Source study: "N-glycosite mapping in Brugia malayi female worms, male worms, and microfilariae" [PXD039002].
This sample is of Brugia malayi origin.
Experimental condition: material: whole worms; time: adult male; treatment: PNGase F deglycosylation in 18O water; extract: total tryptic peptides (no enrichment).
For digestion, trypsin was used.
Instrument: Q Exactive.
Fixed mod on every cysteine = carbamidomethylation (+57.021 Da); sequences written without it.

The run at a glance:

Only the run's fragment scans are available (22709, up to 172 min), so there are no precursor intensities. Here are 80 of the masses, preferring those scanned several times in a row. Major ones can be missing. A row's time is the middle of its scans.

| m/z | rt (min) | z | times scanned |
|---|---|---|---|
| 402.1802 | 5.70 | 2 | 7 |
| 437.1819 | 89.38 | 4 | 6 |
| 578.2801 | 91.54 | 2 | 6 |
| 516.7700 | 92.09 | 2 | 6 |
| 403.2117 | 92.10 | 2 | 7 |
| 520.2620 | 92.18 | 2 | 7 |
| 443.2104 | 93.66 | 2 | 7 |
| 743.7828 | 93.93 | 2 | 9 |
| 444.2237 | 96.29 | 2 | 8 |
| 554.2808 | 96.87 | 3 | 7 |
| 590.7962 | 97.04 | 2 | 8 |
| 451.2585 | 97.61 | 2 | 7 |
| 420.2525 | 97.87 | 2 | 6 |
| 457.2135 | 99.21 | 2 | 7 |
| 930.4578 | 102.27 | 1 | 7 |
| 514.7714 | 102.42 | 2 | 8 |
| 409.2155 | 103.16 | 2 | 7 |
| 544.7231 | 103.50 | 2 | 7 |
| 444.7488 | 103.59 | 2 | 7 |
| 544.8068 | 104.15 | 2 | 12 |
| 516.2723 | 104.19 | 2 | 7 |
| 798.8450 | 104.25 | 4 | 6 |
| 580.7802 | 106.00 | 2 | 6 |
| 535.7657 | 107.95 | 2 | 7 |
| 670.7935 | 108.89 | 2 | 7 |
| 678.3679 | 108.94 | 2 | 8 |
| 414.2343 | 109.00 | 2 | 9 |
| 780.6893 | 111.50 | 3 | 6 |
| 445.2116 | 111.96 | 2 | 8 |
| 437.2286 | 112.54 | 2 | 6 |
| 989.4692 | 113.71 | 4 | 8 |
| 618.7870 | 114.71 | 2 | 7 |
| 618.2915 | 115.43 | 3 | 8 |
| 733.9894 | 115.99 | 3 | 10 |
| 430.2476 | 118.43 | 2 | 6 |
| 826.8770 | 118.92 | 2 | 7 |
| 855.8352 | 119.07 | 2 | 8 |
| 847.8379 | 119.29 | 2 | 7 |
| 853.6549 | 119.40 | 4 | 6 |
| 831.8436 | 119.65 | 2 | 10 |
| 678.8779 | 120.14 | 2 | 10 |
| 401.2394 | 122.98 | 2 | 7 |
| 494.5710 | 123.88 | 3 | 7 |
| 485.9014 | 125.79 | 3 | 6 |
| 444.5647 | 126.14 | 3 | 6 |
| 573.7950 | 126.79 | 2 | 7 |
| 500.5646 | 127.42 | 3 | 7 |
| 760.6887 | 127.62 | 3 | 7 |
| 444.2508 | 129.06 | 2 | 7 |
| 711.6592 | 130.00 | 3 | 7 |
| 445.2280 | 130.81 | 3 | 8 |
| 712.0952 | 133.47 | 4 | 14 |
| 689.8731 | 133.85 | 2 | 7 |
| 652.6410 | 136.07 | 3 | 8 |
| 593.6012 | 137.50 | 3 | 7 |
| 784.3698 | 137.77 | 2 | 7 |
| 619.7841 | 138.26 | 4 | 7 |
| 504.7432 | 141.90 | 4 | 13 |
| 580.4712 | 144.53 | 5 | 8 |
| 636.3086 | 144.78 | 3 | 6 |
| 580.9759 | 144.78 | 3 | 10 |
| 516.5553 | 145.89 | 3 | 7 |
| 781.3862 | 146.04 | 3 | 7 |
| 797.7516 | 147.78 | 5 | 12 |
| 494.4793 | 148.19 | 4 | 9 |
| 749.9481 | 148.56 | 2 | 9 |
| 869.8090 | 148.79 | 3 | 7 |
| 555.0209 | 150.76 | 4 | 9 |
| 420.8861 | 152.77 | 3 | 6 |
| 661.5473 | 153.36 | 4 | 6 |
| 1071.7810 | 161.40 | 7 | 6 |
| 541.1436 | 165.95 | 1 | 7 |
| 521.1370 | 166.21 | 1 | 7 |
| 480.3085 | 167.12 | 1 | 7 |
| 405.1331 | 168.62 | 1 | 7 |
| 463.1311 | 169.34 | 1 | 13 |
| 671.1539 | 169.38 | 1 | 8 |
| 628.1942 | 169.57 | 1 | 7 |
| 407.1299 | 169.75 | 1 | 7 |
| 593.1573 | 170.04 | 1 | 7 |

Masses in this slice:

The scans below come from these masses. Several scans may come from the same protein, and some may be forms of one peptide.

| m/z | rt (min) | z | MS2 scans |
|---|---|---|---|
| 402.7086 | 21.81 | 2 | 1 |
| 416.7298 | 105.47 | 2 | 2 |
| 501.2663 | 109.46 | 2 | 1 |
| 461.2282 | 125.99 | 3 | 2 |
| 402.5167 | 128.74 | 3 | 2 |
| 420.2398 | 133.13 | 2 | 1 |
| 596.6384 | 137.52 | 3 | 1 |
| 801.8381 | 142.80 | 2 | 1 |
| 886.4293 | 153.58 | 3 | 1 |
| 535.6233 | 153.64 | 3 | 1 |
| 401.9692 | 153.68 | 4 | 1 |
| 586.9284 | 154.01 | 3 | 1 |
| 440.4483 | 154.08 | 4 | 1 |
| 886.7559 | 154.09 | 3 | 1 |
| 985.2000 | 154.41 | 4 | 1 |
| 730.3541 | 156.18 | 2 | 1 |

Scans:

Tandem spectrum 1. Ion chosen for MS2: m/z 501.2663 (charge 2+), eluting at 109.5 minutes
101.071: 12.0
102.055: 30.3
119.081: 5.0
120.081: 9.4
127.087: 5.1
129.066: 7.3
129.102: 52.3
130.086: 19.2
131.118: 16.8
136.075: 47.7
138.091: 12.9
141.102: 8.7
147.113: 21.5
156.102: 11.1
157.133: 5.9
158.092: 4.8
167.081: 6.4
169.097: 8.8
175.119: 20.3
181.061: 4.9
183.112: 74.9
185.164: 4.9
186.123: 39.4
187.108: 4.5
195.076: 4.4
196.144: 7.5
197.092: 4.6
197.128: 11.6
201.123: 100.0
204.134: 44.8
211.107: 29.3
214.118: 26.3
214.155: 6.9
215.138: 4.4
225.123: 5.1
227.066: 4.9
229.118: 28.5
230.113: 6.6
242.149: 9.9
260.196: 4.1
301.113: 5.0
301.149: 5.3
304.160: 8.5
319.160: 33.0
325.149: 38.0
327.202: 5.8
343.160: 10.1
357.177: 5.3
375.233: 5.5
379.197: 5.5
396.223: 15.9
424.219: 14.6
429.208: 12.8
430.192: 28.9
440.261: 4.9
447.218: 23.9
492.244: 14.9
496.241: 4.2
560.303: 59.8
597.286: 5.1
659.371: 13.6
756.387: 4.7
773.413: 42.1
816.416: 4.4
Sequence: EVNVLQDGK
P(correct): 0.99
Ion assignments: 101.071 (imm(Q)), 102.055 (a1), 129.102 (y1-18), 130.086 (y1-17), 147.113 (y1), 186.123 (y2-18), 187.108 (y2-17), 201.123 (a2), 204.134 (y2), 211.107 (b2-18), 214.118 (internal-VN), 214.155 (internal-LQ-28), 229.118 (b2), 242.149 (internal-LQ), 301.113 (internal-QDG), 301.149 (y3-18), 319.160 (y3), 325.149 (b3-18), 327.202 (internal-NVL), 343.160 (b3), 357.177 (internal-LQD), 424.219 (b4-18), 429.208 (y4-18), 430.192 (y4-17), 447.218 (y4), 560.303 (y5), 659.371 (y6), 756.387 (y7-17), 773.413 (y7)

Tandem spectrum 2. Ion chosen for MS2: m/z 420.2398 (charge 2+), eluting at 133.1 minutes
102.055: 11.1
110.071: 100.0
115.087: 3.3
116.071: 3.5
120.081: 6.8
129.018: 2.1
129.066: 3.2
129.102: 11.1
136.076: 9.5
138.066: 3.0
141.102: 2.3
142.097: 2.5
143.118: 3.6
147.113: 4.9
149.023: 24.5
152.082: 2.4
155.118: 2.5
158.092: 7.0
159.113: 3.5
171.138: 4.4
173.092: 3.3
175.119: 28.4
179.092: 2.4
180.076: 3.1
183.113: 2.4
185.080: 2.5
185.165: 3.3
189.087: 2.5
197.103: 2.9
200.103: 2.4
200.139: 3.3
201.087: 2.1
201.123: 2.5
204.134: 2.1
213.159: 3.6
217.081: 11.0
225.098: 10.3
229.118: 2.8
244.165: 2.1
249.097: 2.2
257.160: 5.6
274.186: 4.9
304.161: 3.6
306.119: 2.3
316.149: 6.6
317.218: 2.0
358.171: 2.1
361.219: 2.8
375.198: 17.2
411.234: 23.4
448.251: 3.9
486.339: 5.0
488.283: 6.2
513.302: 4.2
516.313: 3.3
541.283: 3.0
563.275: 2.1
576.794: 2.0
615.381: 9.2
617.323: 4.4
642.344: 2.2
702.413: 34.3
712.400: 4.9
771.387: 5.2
Sequence: HSEVLVR
P(correct): 0.99
Ion assignments: 102.055 (imm(E)), 110.071 (imm(H)), 158.092 (y1-17), 175.119 (y1), 185.165 (internal-VL-28), 189.087 (internal-SE-28), 197.103 (a2), 201.123 (internal-EV-28), 213.159 (internal-VL), 217.081 (internal-SE), 225.098 (b2), 229.118 (internal-EV), 257.160 (y2-17), 274.186 (y2), 316.149 (internal-SEV), 411.234 (precursor-18^2), 486.339 (y4), 615.381 (y5), 702.413 (y6)
Likely co-fragmented peptide: KIEAAEEIAER, 3+, precursor 420.23. Ions: 304.161 (y2), 375.198 (y3), 488.283 (y4), 513.302 (b5), 617.323 (y5), 642.344 (b6), 771.387 (b7)

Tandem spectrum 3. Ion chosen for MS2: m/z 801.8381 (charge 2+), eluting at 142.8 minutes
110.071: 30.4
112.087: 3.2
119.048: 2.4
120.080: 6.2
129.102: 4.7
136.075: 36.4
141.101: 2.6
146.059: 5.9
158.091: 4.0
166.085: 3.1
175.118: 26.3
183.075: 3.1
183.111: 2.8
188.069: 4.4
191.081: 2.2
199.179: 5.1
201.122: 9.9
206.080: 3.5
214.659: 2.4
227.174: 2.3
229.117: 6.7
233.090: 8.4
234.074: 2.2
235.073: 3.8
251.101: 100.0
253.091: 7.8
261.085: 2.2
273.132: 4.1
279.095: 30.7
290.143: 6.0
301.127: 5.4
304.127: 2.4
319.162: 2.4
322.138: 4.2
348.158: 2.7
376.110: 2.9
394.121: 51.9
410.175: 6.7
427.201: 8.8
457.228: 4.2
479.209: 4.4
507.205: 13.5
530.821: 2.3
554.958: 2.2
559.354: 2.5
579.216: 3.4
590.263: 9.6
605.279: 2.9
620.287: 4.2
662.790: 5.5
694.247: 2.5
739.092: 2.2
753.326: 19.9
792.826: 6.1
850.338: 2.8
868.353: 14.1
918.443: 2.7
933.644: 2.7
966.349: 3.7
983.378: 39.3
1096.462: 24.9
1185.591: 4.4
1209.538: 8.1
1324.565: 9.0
Sequence: DYDLLDDYYHDR
P(correct): 0.99
Ion assignments: 110.071 (imm(H)), 112.087 (imm(R-17)), 136.075 (imm(Y)), 158.091 (y1-17), 175.118 (y1), 199.179 (internal-LL-28), 201.122 (internal-DL-28), 227.174 (internal-LL), 229.117 (internal-DL), 251.101 (a2), 253.091 (internal-HD), 261.085 (b2-18), 273.132 (internal-YH-28), 279.095 (b2), 290.143 (y2), 301.127 (internal-YH), 376.110 (b3-18), 394.121 (b3), 410.175 (y3-17), 427.201 (y3), 457.228 (internal-DLLD), 479.209 (a4), 507.205 (b4), 579.216 (internal-DYYH), 590.263 (y4), 605.279 (y9^2), 620.287 (b5), 662.790 (y10^2), 753.326 (y5), 792.826 (precursor-18^2), 850.338 (b7), 868.353 (y6), 966.349 (y7-17), 983.378 (y7), 1096.462 (y8), 1209.538 (y9), 1324.565 (y10)

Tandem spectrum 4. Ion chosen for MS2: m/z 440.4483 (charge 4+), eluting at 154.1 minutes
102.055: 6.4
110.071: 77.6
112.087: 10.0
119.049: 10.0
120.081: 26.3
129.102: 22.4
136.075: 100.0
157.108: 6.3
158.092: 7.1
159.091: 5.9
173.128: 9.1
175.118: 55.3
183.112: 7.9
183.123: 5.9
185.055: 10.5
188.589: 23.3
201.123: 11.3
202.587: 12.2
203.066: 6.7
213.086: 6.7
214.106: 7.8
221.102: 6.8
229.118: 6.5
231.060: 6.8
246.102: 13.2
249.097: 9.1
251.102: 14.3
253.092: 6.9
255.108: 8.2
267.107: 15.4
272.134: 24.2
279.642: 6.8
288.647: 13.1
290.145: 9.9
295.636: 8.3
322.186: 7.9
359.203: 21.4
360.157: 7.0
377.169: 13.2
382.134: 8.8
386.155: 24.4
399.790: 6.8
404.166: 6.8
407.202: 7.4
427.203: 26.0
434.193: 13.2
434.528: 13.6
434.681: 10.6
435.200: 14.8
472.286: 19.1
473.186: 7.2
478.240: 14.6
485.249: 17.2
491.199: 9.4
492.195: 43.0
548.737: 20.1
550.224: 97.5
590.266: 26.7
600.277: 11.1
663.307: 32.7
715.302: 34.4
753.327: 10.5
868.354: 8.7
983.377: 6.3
Compared with scan 3, this peptide measures about 156.10 Da heavier. The peaks in common include scan 3's y1, y2, y3, y4, y5, y6 and y7. Shifted by that mass: that scan's b2 to 435.200 (b3 here), b3 to 550.224 (b4 here), b4 to 663.307 (b5 here).
Sequence: RDYDLLDDYYHDR
P(correct): 0.99
Ion assignments: 110.071 (imm(H)), 112.087 (imm(R-17)), 136.075 (imm(Y)), 157.108 (y1-18), 158.092 (y1-17), 175.118 (y1), 201.123 (internal-DL-28), 203.066 (internal-DD-28), 214.106 (y3^2), 229.118 (internal-DL), 231.060 (internal-DD), 253.092 (internal-HD), 255.108 (b2-17), 272.134 (b2), 290.145 (y2), 295.636 (y4^2), 377.169 (y5^2), 407.202 (a3), 427.203 (y3), 434.681 (y6^2), 435.200 (b3), 492.195 (y7^2), 548.737 (y8^2), 550.224 (b4), 590.266 (y4), 663.307 (b5), 753.327 (y5), 868.354 (y6), 983.377 (y7)

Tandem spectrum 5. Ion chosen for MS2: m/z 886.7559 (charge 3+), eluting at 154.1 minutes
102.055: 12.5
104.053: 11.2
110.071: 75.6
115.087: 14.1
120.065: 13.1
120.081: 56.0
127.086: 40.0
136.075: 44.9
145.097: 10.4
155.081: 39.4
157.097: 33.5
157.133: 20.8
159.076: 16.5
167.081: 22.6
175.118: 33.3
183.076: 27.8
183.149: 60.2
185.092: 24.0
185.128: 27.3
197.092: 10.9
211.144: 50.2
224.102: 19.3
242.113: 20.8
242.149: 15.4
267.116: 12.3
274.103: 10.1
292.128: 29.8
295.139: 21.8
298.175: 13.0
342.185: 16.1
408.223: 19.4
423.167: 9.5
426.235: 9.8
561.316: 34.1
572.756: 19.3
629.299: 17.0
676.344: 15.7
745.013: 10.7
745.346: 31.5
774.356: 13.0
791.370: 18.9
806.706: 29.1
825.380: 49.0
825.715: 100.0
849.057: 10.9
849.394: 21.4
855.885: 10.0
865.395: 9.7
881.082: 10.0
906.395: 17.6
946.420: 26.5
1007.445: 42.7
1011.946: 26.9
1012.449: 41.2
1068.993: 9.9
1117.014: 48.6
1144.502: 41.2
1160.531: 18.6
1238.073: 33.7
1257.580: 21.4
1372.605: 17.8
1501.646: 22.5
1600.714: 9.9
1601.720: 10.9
Sequence: IAGPSPIMYQVEDIHTN[+0.9840]DDLCIR
P(correct): 0.99
Ion assignments: 102.055 (imm(E)), 104.053 (imm(M)), 110.071 (imm(H)), 127.086 (internal-GP-28), 136.075 (imm(Y)), 155.081 (internal-GP), 157.097 (internal-PS-28), 157.133 (a2), 167.081 (internal-PS-18), 175.118 (y1), 183.149 (internal-PI-28), 185.092 (internal-PS), 185.128 (b2), 211.144 (internal-PI), 224.102 (internal-GPS-18), 242.113 (internal-GPS), 242.149 (b3), 292.128 (internal-YQ), 298.175 (internal-SPI), 342.185 (internal-PIM), 408.223 (b5-18), 423.167 (internal-MYQ), 426.235 (b5), 561.316 (y4), 572.756 (y9^2), 629.299 (y10^2), 676.344 (y5), 791.370 (y6), 825.380 (y21^3), 825.715 (y21^3 M+1), 849.057 (y22^3), 849.394 (y22^3 M+1), 855.885 (y14-18^2), 881.082 (precursor-17^3), 906.395 (y7), 946.420 (y15^2), 1007.445 (y8), 1011.946 (y16^2), 1012.449 (y16^2 M+1), 1117.014 (y18^2), 1144.502 (y9), 1160.531 (y19^2), 1257.580 (y10), 1372.605 (y11), 1501.646 (y12), 1600.714 (y13), 1601.720 (y13 M+1)

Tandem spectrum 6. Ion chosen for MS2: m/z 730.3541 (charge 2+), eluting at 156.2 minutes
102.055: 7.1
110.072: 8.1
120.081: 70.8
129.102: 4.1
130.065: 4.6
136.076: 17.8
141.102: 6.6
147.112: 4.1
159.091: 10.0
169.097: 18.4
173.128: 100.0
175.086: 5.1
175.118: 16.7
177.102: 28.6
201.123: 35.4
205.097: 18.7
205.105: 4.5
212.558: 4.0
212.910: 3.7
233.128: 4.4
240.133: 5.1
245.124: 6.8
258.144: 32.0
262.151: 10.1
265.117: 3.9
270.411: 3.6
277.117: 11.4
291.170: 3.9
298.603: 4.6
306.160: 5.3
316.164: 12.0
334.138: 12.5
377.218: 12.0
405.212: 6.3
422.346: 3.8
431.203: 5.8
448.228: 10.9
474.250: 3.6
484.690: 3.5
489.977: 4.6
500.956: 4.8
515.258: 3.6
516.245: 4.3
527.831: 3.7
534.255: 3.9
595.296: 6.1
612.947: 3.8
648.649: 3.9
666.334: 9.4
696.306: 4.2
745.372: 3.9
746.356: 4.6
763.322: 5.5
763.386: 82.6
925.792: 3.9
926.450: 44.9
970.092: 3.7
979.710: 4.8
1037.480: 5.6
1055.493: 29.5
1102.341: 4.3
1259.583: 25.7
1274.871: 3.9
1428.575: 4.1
Sequence: SLGFEYPAFWSR
P(correct): 0.99
Ion assignments: 102.055 (imm(E)), 120.081 (imm(F)), 136.076 (imm(Y)), 141.102 (internal-PA-28), 159.091 (imm(W)), 169.097 (internal-PA), 173.128 (a2), 175.118 (y1), 177.102 (internal-GF-28), 201.123 (b2), 205.097 (internal-GF), 240.133 (b3-18), 245.124 (y2-17), 258.144 (b3), 262.151 (y2), 277.117 (internal-FE), 316.164 (internal-PAF), 334.138 (internal-GFE), 377.218 (a4), 405.212 (b4), 431.203 (y3-17), 448.228 (y3), 516.245 (b5-18), 534.255 (b5), 595.296 (y4), 666.334 (y5), 745.372 (y6-18), 746.356 (y6-17), 763.386 (y6), 926.450 (y7), 1037.480 (y8-18), 1055.493 (y8), 1259.583 (y10)

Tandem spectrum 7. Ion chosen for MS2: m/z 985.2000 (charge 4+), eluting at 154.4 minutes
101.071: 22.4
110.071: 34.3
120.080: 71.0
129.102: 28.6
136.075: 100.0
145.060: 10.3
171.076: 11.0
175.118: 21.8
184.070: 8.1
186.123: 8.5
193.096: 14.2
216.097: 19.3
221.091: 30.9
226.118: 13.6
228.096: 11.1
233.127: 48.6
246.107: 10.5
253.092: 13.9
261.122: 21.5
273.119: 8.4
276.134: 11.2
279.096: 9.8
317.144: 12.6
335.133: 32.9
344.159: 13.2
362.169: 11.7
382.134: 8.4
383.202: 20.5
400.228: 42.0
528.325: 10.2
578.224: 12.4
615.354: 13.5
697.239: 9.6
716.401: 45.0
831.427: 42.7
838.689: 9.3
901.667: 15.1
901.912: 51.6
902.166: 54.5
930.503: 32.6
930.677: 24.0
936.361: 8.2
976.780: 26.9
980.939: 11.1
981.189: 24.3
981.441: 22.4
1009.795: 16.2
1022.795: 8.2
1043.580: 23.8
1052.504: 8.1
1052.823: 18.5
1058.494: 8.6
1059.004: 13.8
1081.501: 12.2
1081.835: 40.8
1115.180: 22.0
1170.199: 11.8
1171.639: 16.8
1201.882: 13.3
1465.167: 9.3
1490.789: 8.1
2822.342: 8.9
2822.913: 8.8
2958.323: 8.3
Sequence: YGNPYTSGAVGSQYDYVHDEEDATFQLVDTSKPQR
P(correct): 0.99
Ion assignments: 101.071 (imm(Q)), 110.071 (imm(H)), 120.080 (imm(F)), 136.075 (imm(Y)), 145.060 (internal-SG), 175.118 (y1), 193.096 (a2), 216.097 (internal-SQ), 221.091 (b2), 226.118 (internal-PQ), 228.096 (internal-TSG-18), 233.127 (internal-PY-28), 246.107 (internal-TSG), 253.092 (internal-HD), 261.122 (internal-PY), 273.119 (internal-GSQ), 276.134 (internal-FQ), 279.096 (internal-YD), 317.144 (internal-TSGA), 335.133 (b3), 344.159 (internal-PYT-18), 362.169 (internal-PYT), 382.134 (internal-HDE), 383.202 (y3-17), 400.228 (y3), 528.325 (y4), 578.224 (b5-17), 615.354 (y5), 716.401 (y6), 831.427 (y7), 901.667 (y32^4), 901.912 (y32^4 M+1), 902.166 (y32^4 M+2), 930.503 (y8), 976.780 (y25^3), 980.939 (precursor-17^4), 981.189 (precursor-17^4 M+1), 981.441 (precursor-17^4 M+2), 1009.795 (y26^3), 1043.580 (y9), 1058.494 (y18^2), 1059.004 (y18^2 M+1), 1081.501 (y29^3), 1081.835 (y29^3 M+1), 1115.180 (y30^3), 1171.639 (y10), 1201.882 (y32^3), 1490.789 (y13)

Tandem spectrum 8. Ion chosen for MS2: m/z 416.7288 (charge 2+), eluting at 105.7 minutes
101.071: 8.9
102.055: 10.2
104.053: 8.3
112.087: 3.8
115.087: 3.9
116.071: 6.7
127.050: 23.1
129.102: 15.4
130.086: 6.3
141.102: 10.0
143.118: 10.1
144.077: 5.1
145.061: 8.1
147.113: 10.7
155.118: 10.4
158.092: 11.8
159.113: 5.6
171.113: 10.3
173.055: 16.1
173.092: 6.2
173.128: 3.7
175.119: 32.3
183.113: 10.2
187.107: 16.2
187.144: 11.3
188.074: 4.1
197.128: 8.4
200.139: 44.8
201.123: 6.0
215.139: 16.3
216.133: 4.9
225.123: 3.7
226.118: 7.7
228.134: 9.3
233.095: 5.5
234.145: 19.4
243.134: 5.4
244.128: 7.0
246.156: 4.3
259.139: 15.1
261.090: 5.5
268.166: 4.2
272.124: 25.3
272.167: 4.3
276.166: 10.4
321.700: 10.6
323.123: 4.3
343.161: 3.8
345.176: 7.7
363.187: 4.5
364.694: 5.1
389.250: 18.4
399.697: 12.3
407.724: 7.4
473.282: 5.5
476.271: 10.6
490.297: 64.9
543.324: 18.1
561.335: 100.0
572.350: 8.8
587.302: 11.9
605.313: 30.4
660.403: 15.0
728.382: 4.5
Sequence: GDVATLTR
P(correct): 0.99
Ion assignments: 112.087 (imm(R-17)), 143.118 (internal-VA-28), 145.061 (a2), 158.092 (y1-17), 171.113 (internal-VA), 173.055 (b2), 173.092 (internal-AT), 175.119 (y1), 187.144 (internal-TL-28), 197.128 (internal-TL-18), 215.139 (internal-TL), 244.128 (a3), 259.139 (y2-17), 272.124 (b3), 272.167 (y5-18^2), 276.166 (y2), 321.700 (y6-18^2), 343.161 (b4), 389.250 (y3), 407.724 (precursor-18^2), 490.297 (y4), 543.324 (y5-18), 561.335 (y5), 660.403 (y6)

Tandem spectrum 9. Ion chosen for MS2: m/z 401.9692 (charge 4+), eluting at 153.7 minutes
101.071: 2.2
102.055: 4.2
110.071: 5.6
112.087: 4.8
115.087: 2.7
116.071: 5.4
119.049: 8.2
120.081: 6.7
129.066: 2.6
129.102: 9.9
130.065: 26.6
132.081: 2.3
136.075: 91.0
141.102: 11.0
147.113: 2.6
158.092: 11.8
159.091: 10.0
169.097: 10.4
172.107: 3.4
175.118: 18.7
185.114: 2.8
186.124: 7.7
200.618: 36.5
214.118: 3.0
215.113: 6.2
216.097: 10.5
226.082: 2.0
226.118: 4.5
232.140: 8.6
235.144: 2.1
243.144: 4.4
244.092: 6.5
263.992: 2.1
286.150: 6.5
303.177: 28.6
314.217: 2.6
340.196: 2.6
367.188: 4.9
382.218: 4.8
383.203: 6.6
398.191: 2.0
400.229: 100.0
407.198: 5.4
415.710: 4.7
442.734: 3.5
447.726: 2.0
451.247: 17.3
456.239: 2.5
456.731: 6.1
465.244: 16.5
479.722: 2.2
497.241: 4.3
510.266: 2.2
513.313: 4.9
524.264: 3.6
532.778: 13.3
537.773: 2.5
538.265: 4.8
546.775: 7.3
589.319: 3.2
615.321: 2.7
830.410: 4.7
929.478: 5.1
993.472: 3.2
Sequence: KGKDWTNVYLPAGR
P(correct): 0.99
Ion assignments: 101.071 (internal-AG-28), 112.087 (imm(R-17)), 129.066 (internal-AG), 136.075 (imm(Y)), 158.092 (y1-17), 159.091 (imm(W)), 169.097 (b2-17), 175.118 (y1), 186.124 (b2), 200.618 (y4^2), 214.118 (internal-NV), 215.113 (y2-17), 216.097 (internal-TN), 226.118 (internal-PAG), 232.140 (y2), 286.150 (y3-17), 303.177 (y3), 314.217 (b3), 382.218 (y4-18), 383.203 (y4-17), 400.229 (y4), 407.198 (b7-17^2), 415.710 (b7^2), 456.239 (b8-18^2), 456.731 (b8-17^2), 465.244 (b8^2), 513.313 (y5), 537.773 (b9-18^2), 538.265 (b9-17^2), 546.775 (b9^2), 615.321 (b5), 830.410 (b7), 929.478 (b8)

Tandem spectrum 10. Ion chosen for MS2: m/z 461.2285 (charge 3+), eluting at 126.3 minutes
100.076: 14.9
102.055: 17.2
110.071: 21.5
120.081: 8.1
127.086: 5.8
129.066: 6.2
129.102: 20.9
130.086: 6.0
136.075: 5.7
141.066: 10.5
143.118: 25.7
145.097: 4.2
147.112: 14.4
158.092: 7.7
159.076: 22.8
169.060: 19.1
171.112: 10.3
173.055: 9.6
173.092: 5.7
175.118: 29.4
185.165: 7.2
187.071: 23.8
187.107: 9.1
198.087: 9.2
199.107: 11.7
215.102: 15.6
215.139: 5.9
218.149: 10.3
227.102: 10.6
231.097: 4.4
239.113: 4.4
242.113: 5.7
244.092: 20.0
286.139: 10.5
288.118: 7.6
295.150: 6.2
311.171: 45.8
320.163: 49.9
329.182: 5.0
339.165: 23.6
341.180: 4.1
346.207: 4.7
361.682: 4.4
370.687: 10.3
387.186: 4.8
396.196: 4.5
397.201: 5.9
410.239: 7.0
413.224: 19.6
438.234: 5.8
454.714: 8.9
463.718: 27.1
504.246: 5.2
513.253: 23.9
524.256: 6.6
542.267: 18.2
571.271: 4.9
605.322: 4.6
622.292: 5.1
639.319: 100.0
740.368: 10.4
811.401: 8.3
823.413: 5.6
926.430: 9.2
Sequence: EGGLVDATPETHR
P(correct): 0.99
Ion assignments: 102.055 (a1), 110.071 (imm(H)), 143.118 (internal-GL-28), 145.097 (internal-AT-28), 158.092 (y1-17), 159.076 (a2), 169.060 (b2-18), 171.112 (internal-GL), 173.092 (internal-AT), 175.118 (y1), 187.071 (b2), 187.107 (internal-VD-28), 199.107 (internal-TP), 215.102 (internal-VD), 227.102 (internal-PE), 231.097 (internal-ET), 239.113 (internal-TH), 244.092 (b3), 286.139 (internal-VDA), 288.118 (internal-DAT), 295.150 (y2-17), 320.163 (y5^2), 339.165 (b4-18), 361.682 (y6-18^2), 370.687 (y6^2), 387.186 (internal-VDAT), 396.196 (y3-17), 397.201 (y7-18^2), 413.224 (y3), 438.234 (b5-18), 454.714 (y8-18^2), 463.718 (y8^2), 504.246 (y9-18^2), 513.253 (y9^2), 524.256 (y4-18), 542.267 (y4), 571.271 (b6), 622.292 (y5-17), 639.319 (y5), 740.368 (y6), 811.401 (y7), 926.430 (y8)

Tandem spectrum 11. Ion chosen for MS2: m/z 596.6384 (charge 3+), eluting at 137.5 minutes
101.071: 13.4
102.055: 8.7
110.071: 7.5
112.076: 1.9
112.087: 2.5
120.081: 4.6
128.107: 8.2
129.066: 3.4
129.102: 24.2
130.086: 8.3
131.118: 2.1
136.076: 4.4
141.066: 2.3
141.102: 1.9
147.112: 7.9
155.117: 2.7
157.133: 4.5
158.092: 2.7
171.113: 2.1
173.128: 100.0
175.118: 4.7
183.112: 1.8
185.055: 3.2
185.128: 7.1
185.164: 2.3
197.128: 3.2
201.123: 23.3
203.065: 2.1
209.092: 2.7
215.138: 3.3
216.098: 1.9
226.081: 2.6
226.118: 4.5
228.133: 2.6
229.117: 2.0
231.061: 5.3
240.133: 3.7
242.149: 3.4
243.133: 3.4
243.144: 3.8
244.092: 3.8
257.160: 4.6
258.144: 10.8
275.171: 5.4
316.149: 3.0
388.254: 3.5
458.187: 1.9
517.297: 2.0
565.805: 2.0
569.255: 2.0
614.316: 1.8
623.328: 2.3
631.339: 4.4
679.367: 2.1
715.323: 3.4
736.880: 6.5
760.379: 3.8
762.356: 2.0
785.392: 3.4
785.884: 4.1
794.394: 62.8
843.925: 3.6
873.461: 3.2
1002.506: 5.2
Sequence: TVDDLNKELENEIQK
P(correct): 0.99
Ion assignments: 101.071 (imm(Q)), 102.055 (imm(E)), 129.102 (y1-18), 130.086 (y1-17), 147.112 (y1), 173.128 (a2), 183.112 (b2-18), 201.123 (b2), 203.065 (internal-DD-28), 215.138 (internal-EL-28), 216.098 (internal-EN-28), 226.081 (internal-EN-18), 228.133 (internal-LN), 229.117 (internal-DL), 231.061 (internal-DD), 242.149 (internal-IQ), 243.133 (internal-EL), 243.144 (internal-NK), 244.092 (internal-EN), 257.160 (y2-18), 258.144 (y2-17), 275.171 (y2), 316.149 (b3), 388.254 (y3), 458.187 (internal-DDLN), 517.297 (y4), 565.805 (y9^2), 614.316 (y5-17), 631.339 (y5), 679.367 (y11^2), 736.880 (y12^2), 760.379 (y6), 785.392 (y13-18^2), 785.884 (y13-17^2), 794.394 (y13^2), 843.925 (y14^2), 873.461 (y7), 1002.506 (y8)

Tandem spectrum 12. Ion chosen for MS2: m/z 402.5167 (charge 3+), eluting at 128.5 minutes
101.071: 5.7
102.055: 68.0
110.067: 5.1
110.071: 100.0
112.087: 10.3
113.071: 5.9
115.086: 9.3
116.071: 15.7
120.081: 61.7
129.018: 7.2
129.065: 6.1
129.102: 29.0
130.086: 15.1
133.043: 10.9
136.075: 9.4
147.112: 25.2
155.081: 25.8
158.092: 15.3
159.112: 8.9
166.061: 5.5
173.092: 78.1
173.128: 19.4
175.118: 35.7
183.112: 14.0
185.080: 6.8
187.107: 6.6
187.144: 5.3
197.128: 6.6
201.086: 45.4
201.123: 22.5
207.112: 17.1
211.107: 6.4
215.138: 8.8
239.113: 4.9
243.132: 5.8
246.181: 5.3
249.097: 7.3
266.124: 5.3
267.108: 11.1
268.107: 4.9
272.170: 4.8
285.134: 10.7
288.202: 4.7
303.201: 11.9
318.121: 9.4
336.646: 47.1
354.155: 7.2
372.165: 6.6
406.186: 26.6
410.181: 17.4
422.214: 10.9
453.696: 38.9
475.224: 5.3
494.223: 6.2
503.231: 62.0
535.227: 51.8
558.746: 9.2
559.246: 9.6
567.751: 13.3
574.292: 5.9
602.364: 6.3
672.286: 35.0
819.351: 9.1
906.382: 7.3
Sequence: AEVSFHEACR
P(correct): 0.99
Ion assignments: 102.055 (imm(E)), 110.071 (imm(H)), 112.087 (imm(R-17)), 120.081 (imm(F)), 133.043 (imm(C(cam))), 158.092 (y1-17), 159.112 (internal-VS-28), 173.092 (a2), 175.118 (y1), 187.107 (internal-VS), 201.086 (b2), 239.113 (internal-HE-28), 249.097 (internal-HE-18), 267.108 (internal-HE), 285.134 (internal-FH), 318.121 (y2-17), 336.646 (y5^2), 354.155 (internal-SFH-18), 372.165 (internal-SFH), 406.186 (y3), 410.181 (y6^2), 453.696 (y7^2), 494.223 (y8-18^2), 503.231 (y8^2), 535.227 (y4), 558.746 (y9-18^2), 559.246 (y9-18^2 M+1), 567.751 (y9^2), 672.286 (y5), 819.351 (y6), 906.382 (y7)

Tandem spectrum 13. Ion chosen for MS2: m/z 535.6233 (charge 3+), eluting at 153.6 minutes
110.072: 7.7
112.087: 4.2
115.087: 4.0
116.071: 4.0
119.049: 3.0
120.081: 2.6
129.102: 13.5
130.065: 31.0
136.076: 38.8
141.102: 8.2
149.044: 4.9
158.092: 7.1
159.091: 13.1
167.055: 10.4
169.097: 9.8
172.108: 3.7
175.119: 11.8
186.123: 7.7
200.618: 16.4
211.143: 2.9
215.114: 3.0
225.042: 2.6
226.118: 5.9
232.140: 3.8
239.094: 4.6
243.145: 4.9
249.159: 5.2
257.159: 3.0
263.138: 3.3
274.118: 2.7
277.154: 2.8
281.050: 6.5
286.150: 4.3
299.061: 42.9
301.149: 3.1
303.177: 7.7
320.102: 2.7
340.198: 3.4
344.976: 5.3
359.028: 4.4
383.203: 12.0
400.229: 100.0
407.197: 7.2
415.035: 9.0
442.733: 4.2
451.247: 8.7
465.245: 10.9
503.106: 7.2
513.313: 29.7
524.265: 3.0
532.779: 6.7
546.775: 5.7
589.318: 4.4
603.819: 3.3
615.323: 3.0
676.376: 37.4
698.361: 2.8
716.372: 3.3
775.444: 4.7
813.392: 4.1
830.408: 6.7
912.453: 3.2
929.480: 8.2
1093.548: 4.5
Same neutral mass as scan 9, in a different charge state and at about the same time. The peaks in common include scan 9's b8^2, b9^2, y1, y2, y3, y4, y4^2 and y5.
Sequence: KGKDWTNVYLPAGR
P(correct): 0.99
Ion assignments: 112.087 (imm(R-17)), 136.076 (imm(Y)), 158.092 (y1-17), 159.091 (imm(W)), 169.097 (b2-17), 175.119 (y1), 186.123 (b2), 200.618 (y4^2), 211.143 (internal-LP), 215.114 (y2-17), 226.118 (internal-PAG), 232.140 (y2), 249.159 (internal-YL-28), 257.159 (y5^2), 263.138 (internal-VY), 277.154 (internal-YL), 286.150 (y3-17), 301.149 (internal-GKD), 303.177 (y3), 383.203 (y4-17), 400.229 (y4), 407.197 (b7-17^2), 465.245 (b8^2), 513.313 (y5), 546.775 (b9^2), 615.323 (b5), 676.376 (y6), 698.361 (b6-18), 716.372 (b6), 775.444 (y7), 813.392 (b7-17), 830.408 (b7), 912.453 (b8-17), 929.480 (b8)

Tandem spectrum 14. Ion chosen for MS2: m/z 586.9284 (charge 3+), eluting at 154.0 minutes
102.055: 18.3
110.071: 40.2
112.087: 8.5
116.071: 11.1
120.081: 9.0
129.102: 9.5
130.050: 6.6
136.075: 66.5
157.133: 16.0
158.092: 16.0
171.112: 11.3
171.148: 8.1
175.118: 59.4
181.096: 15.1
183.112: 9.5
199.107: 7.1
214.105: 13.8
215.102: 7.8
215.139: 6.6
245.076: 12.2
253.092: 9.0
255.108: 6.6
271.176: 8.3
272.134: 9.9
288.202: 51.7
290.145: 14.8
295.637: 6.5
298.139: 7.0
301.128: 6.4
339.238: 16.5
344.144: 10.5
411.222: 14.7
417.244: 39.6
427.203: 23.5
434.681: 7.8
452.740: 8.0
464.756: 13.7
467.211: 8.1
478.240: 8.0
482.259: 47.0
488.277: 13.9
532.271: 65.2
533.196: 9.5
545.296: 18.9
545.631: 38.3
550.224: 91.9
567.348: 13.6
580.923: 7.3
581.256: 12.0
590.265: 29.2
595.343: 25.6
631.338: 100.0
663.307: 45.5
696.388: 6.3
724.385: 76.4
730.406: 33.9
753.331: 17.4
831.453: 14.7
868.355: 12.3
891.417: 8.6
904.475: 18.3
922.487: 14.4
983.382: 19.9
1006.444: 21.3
Same neutral mass as scan 4, at another charge and at about the same time. Recurring here: that scan's y3, y3^2, y4, y4^2, y5, y6, y6^2 and y7.
Sequence: RDYDLLDDYYHDR
P(correct): 0.99
Ion assignments: 110.071 (imm(H)), 112.087 (imm(R-17)), 136.075 (imm(Y)), 158.092 (y1-17), 175.118 (y1), 214.105 (y3^2), 255.108 (b2-17), 272.134 (b2), 290.145 (y2), 295.637 (y4^2), 344.144 (internal-LDD), 427.203 (y3), 434.681 (y6^2), 533.196 (b4-17), 550.224 (b4), 580.923 (precursor-18^3), 581.256 (precursor-17^3), 590.265 (y4), 663.307 (b5), 753.331 (y5), 868.355 (y6), 891.417 (b7), 983.382 (y7), 1006.444 (b8)

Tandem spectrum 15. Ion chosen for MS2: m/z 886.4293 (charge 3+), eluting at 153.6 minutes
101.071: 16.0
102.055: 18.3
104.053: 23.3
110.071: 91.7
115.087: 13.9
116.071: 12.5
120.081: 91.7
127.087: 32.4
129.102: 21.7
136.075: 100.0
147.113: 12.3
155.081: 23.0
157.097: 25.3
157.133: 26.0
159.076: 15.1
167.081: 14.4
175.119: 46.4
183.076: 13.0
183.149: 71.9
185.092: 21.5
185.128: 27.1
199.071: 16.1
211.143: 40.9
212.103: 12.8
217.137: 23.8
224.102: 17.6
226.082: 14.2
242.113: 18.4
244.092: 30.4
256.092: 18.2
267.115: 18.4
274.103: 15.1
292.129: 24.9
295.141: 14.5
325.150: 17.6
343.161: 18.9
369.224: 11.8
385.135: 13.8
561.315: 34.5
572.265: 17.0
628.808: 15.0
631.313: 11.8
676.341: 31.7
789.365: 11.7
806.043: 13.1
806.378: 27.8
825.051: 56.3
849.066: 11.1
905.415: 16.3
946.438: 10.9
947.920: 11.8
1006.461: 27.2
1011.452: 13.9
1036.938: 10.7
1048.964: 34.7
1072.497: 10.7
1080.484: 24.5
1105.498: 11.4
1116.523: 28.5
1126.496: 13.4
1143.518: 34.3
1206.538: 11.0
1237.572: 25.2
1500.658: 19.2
Compared with scan 5, this peptide measures about 0.98 Da lighter. Recurring here: that scan's b2, y1, y4 and y5. Moved by the same mass, divided by the ion's charge: scan 5's y7 to 905.415, y8 to 1006.461, y9 to 1143.518, y9^2 to 572.265, y10^2 to 628.808.
Sequence: IAGPSPIMYQVEDIHTNDDLCIR
P(correct): 0.99
Ion assignments: 101.071 (imm(Q)), 102.055 (imm(E)), 104.053 (imm(M)), 110.071 (imm(H)), 136.075 (imm(Y)), 157.133 (a2), 175.119 (y1), 185.128 (b2), 224.102 (internal-GPS-18), 242.113 (internal-GPS), 561.315 (y4), 572.265 (y9^2), 628.808 (y10^2), 676.341 (y5), 806.043 (y20^3), 806.378 (y20^3 M+1), 825.051 (y21^3), 905.415 (y7), 1006.461 (y8), 1011.452 (y16^2), 1116.523 (y18^2), 1126.496 (y9-17), 1143.518 (y9), 1500.658 (y12)

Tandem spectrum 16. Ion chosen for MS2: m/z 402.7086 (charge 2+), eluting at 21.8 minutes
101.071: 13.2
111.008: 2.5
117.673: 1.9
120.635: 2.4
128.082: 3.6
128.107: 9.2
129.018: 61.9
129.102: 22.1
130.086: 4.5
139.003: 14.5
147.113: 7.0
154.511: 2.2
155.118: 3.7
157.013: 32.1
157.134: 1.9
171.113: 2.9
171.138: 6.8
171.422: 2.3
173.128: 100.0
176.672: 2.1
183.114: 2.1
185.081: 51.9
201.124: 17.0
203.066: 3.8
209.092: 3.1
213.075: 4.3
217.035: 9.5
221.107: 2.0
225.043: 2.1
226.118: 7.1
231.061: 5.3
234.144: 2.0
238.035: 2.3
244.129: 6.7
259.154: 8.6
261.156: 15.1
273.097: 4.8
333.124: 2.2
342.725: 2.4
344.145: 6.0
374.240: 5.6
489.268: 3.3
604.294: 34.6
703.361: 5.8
Sequence: TVDDLNK
P(correct): 0.99
Ion assignments: 129.102 (y1-18), 130.086 (y1-17), 147.113 (y1), 173.128 (a2), 183.114 (b2-18), 201.124 (b2), 244.129 (y2-17), 261.156 (y2), 344.145 (internal-DDL), 374.240 (y3), 489.268 (y4), 604.294 (y5), 703.361 (y6)

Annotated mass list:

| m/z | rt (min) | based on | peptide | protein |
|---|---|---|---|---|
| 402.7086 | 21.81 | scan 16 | TVDDLNK | Bma-atp-4 |
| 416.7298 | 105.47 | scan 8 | GDVATLTR | Bma-tag-18 |
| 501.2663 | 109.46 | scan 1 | EVNVLQDGK | Acyl-CoA thioesterase 2 C-terminal domain-containing protein (A0A4E9FDT2) |
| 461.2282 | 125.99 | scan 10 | EGGLVDATPETHR | Bma-atp-4 |
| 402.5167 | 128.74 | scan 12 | AEVSFHEACR | Acyl-CoA thioesterase 2 C-terminal domain-containing protein (A0A4E9FDT2) |
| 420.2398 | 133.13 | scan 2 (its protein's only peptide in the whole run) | HSEVLVR | Bm14680 (A0A0J9XRE3) (rests on one peptide) |
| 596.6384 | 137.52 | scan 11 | TVDDLNKELENEIQK | Bma-atp-4 |
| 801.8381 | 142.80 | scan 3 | DYDLLDDYYHDR | Bma-tag-18 |
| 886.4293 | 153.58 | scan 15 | IAGPSPIMYQVEDIHTNDDLCIR | Acyl-CoA thioesterase 2 C-terminal domain-containing protein (A0A4E9FDT2) |
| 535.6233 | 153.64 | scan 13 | KGKDWTNVYLPAGR | Bma-tag-18 |
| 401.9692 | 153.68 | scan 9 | KGKDWTNVYLPAGR | Bma-tag-18 |
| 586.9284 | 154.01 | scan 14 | RDYDLLDDYYHDR | Bma-tag-18 |
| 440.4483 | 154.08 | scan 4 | RDYDLLDDYYHDR | Bma-tag-18 |
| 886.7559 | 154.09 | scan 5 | IAGPSPIMYQVEDIHTN[+0.9840]DDLCIR | Acyl-CoA thioesterase 2 C-terminal domain-containing protein (A0A4E9FDT2) |
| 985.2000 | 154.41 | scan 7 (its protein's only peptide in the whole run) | YGNPYTSGAVGSQYDYVHDEEDATFQLVDTSKPQR | bma-eif-3.d (rests on one peptide) |
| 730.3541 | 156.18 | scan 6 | SLGFEYPAFWSR | Bma-tag-18 |

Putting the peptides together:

- Scans 1, 5, 12 and 15: 3 peptides of Acyl-CoA thioesterase 2 C-terminal domain-containing protein (Bm17565, A0A4E9FDT2). These scans cover residues 109-140 and 145-154 of its 350 residues.
- Scans 3, 4, 6, 8, 9, 13 and 14: 5 peptides of BMA-TAG-18 (Bma-tag-18, A0A0J9XTB8). These scans cover residues 24-31, 57-69, 97-108 and 177-190 of its 201 residues.
- Scans 10, 11 and 16: 3 peptides of ATP synthase-coupling factor 6, mitochondrial (Bma-atp-4, A0A0J9XN77). These scans cover residues 73-85 and 131-145 of its 169 residues.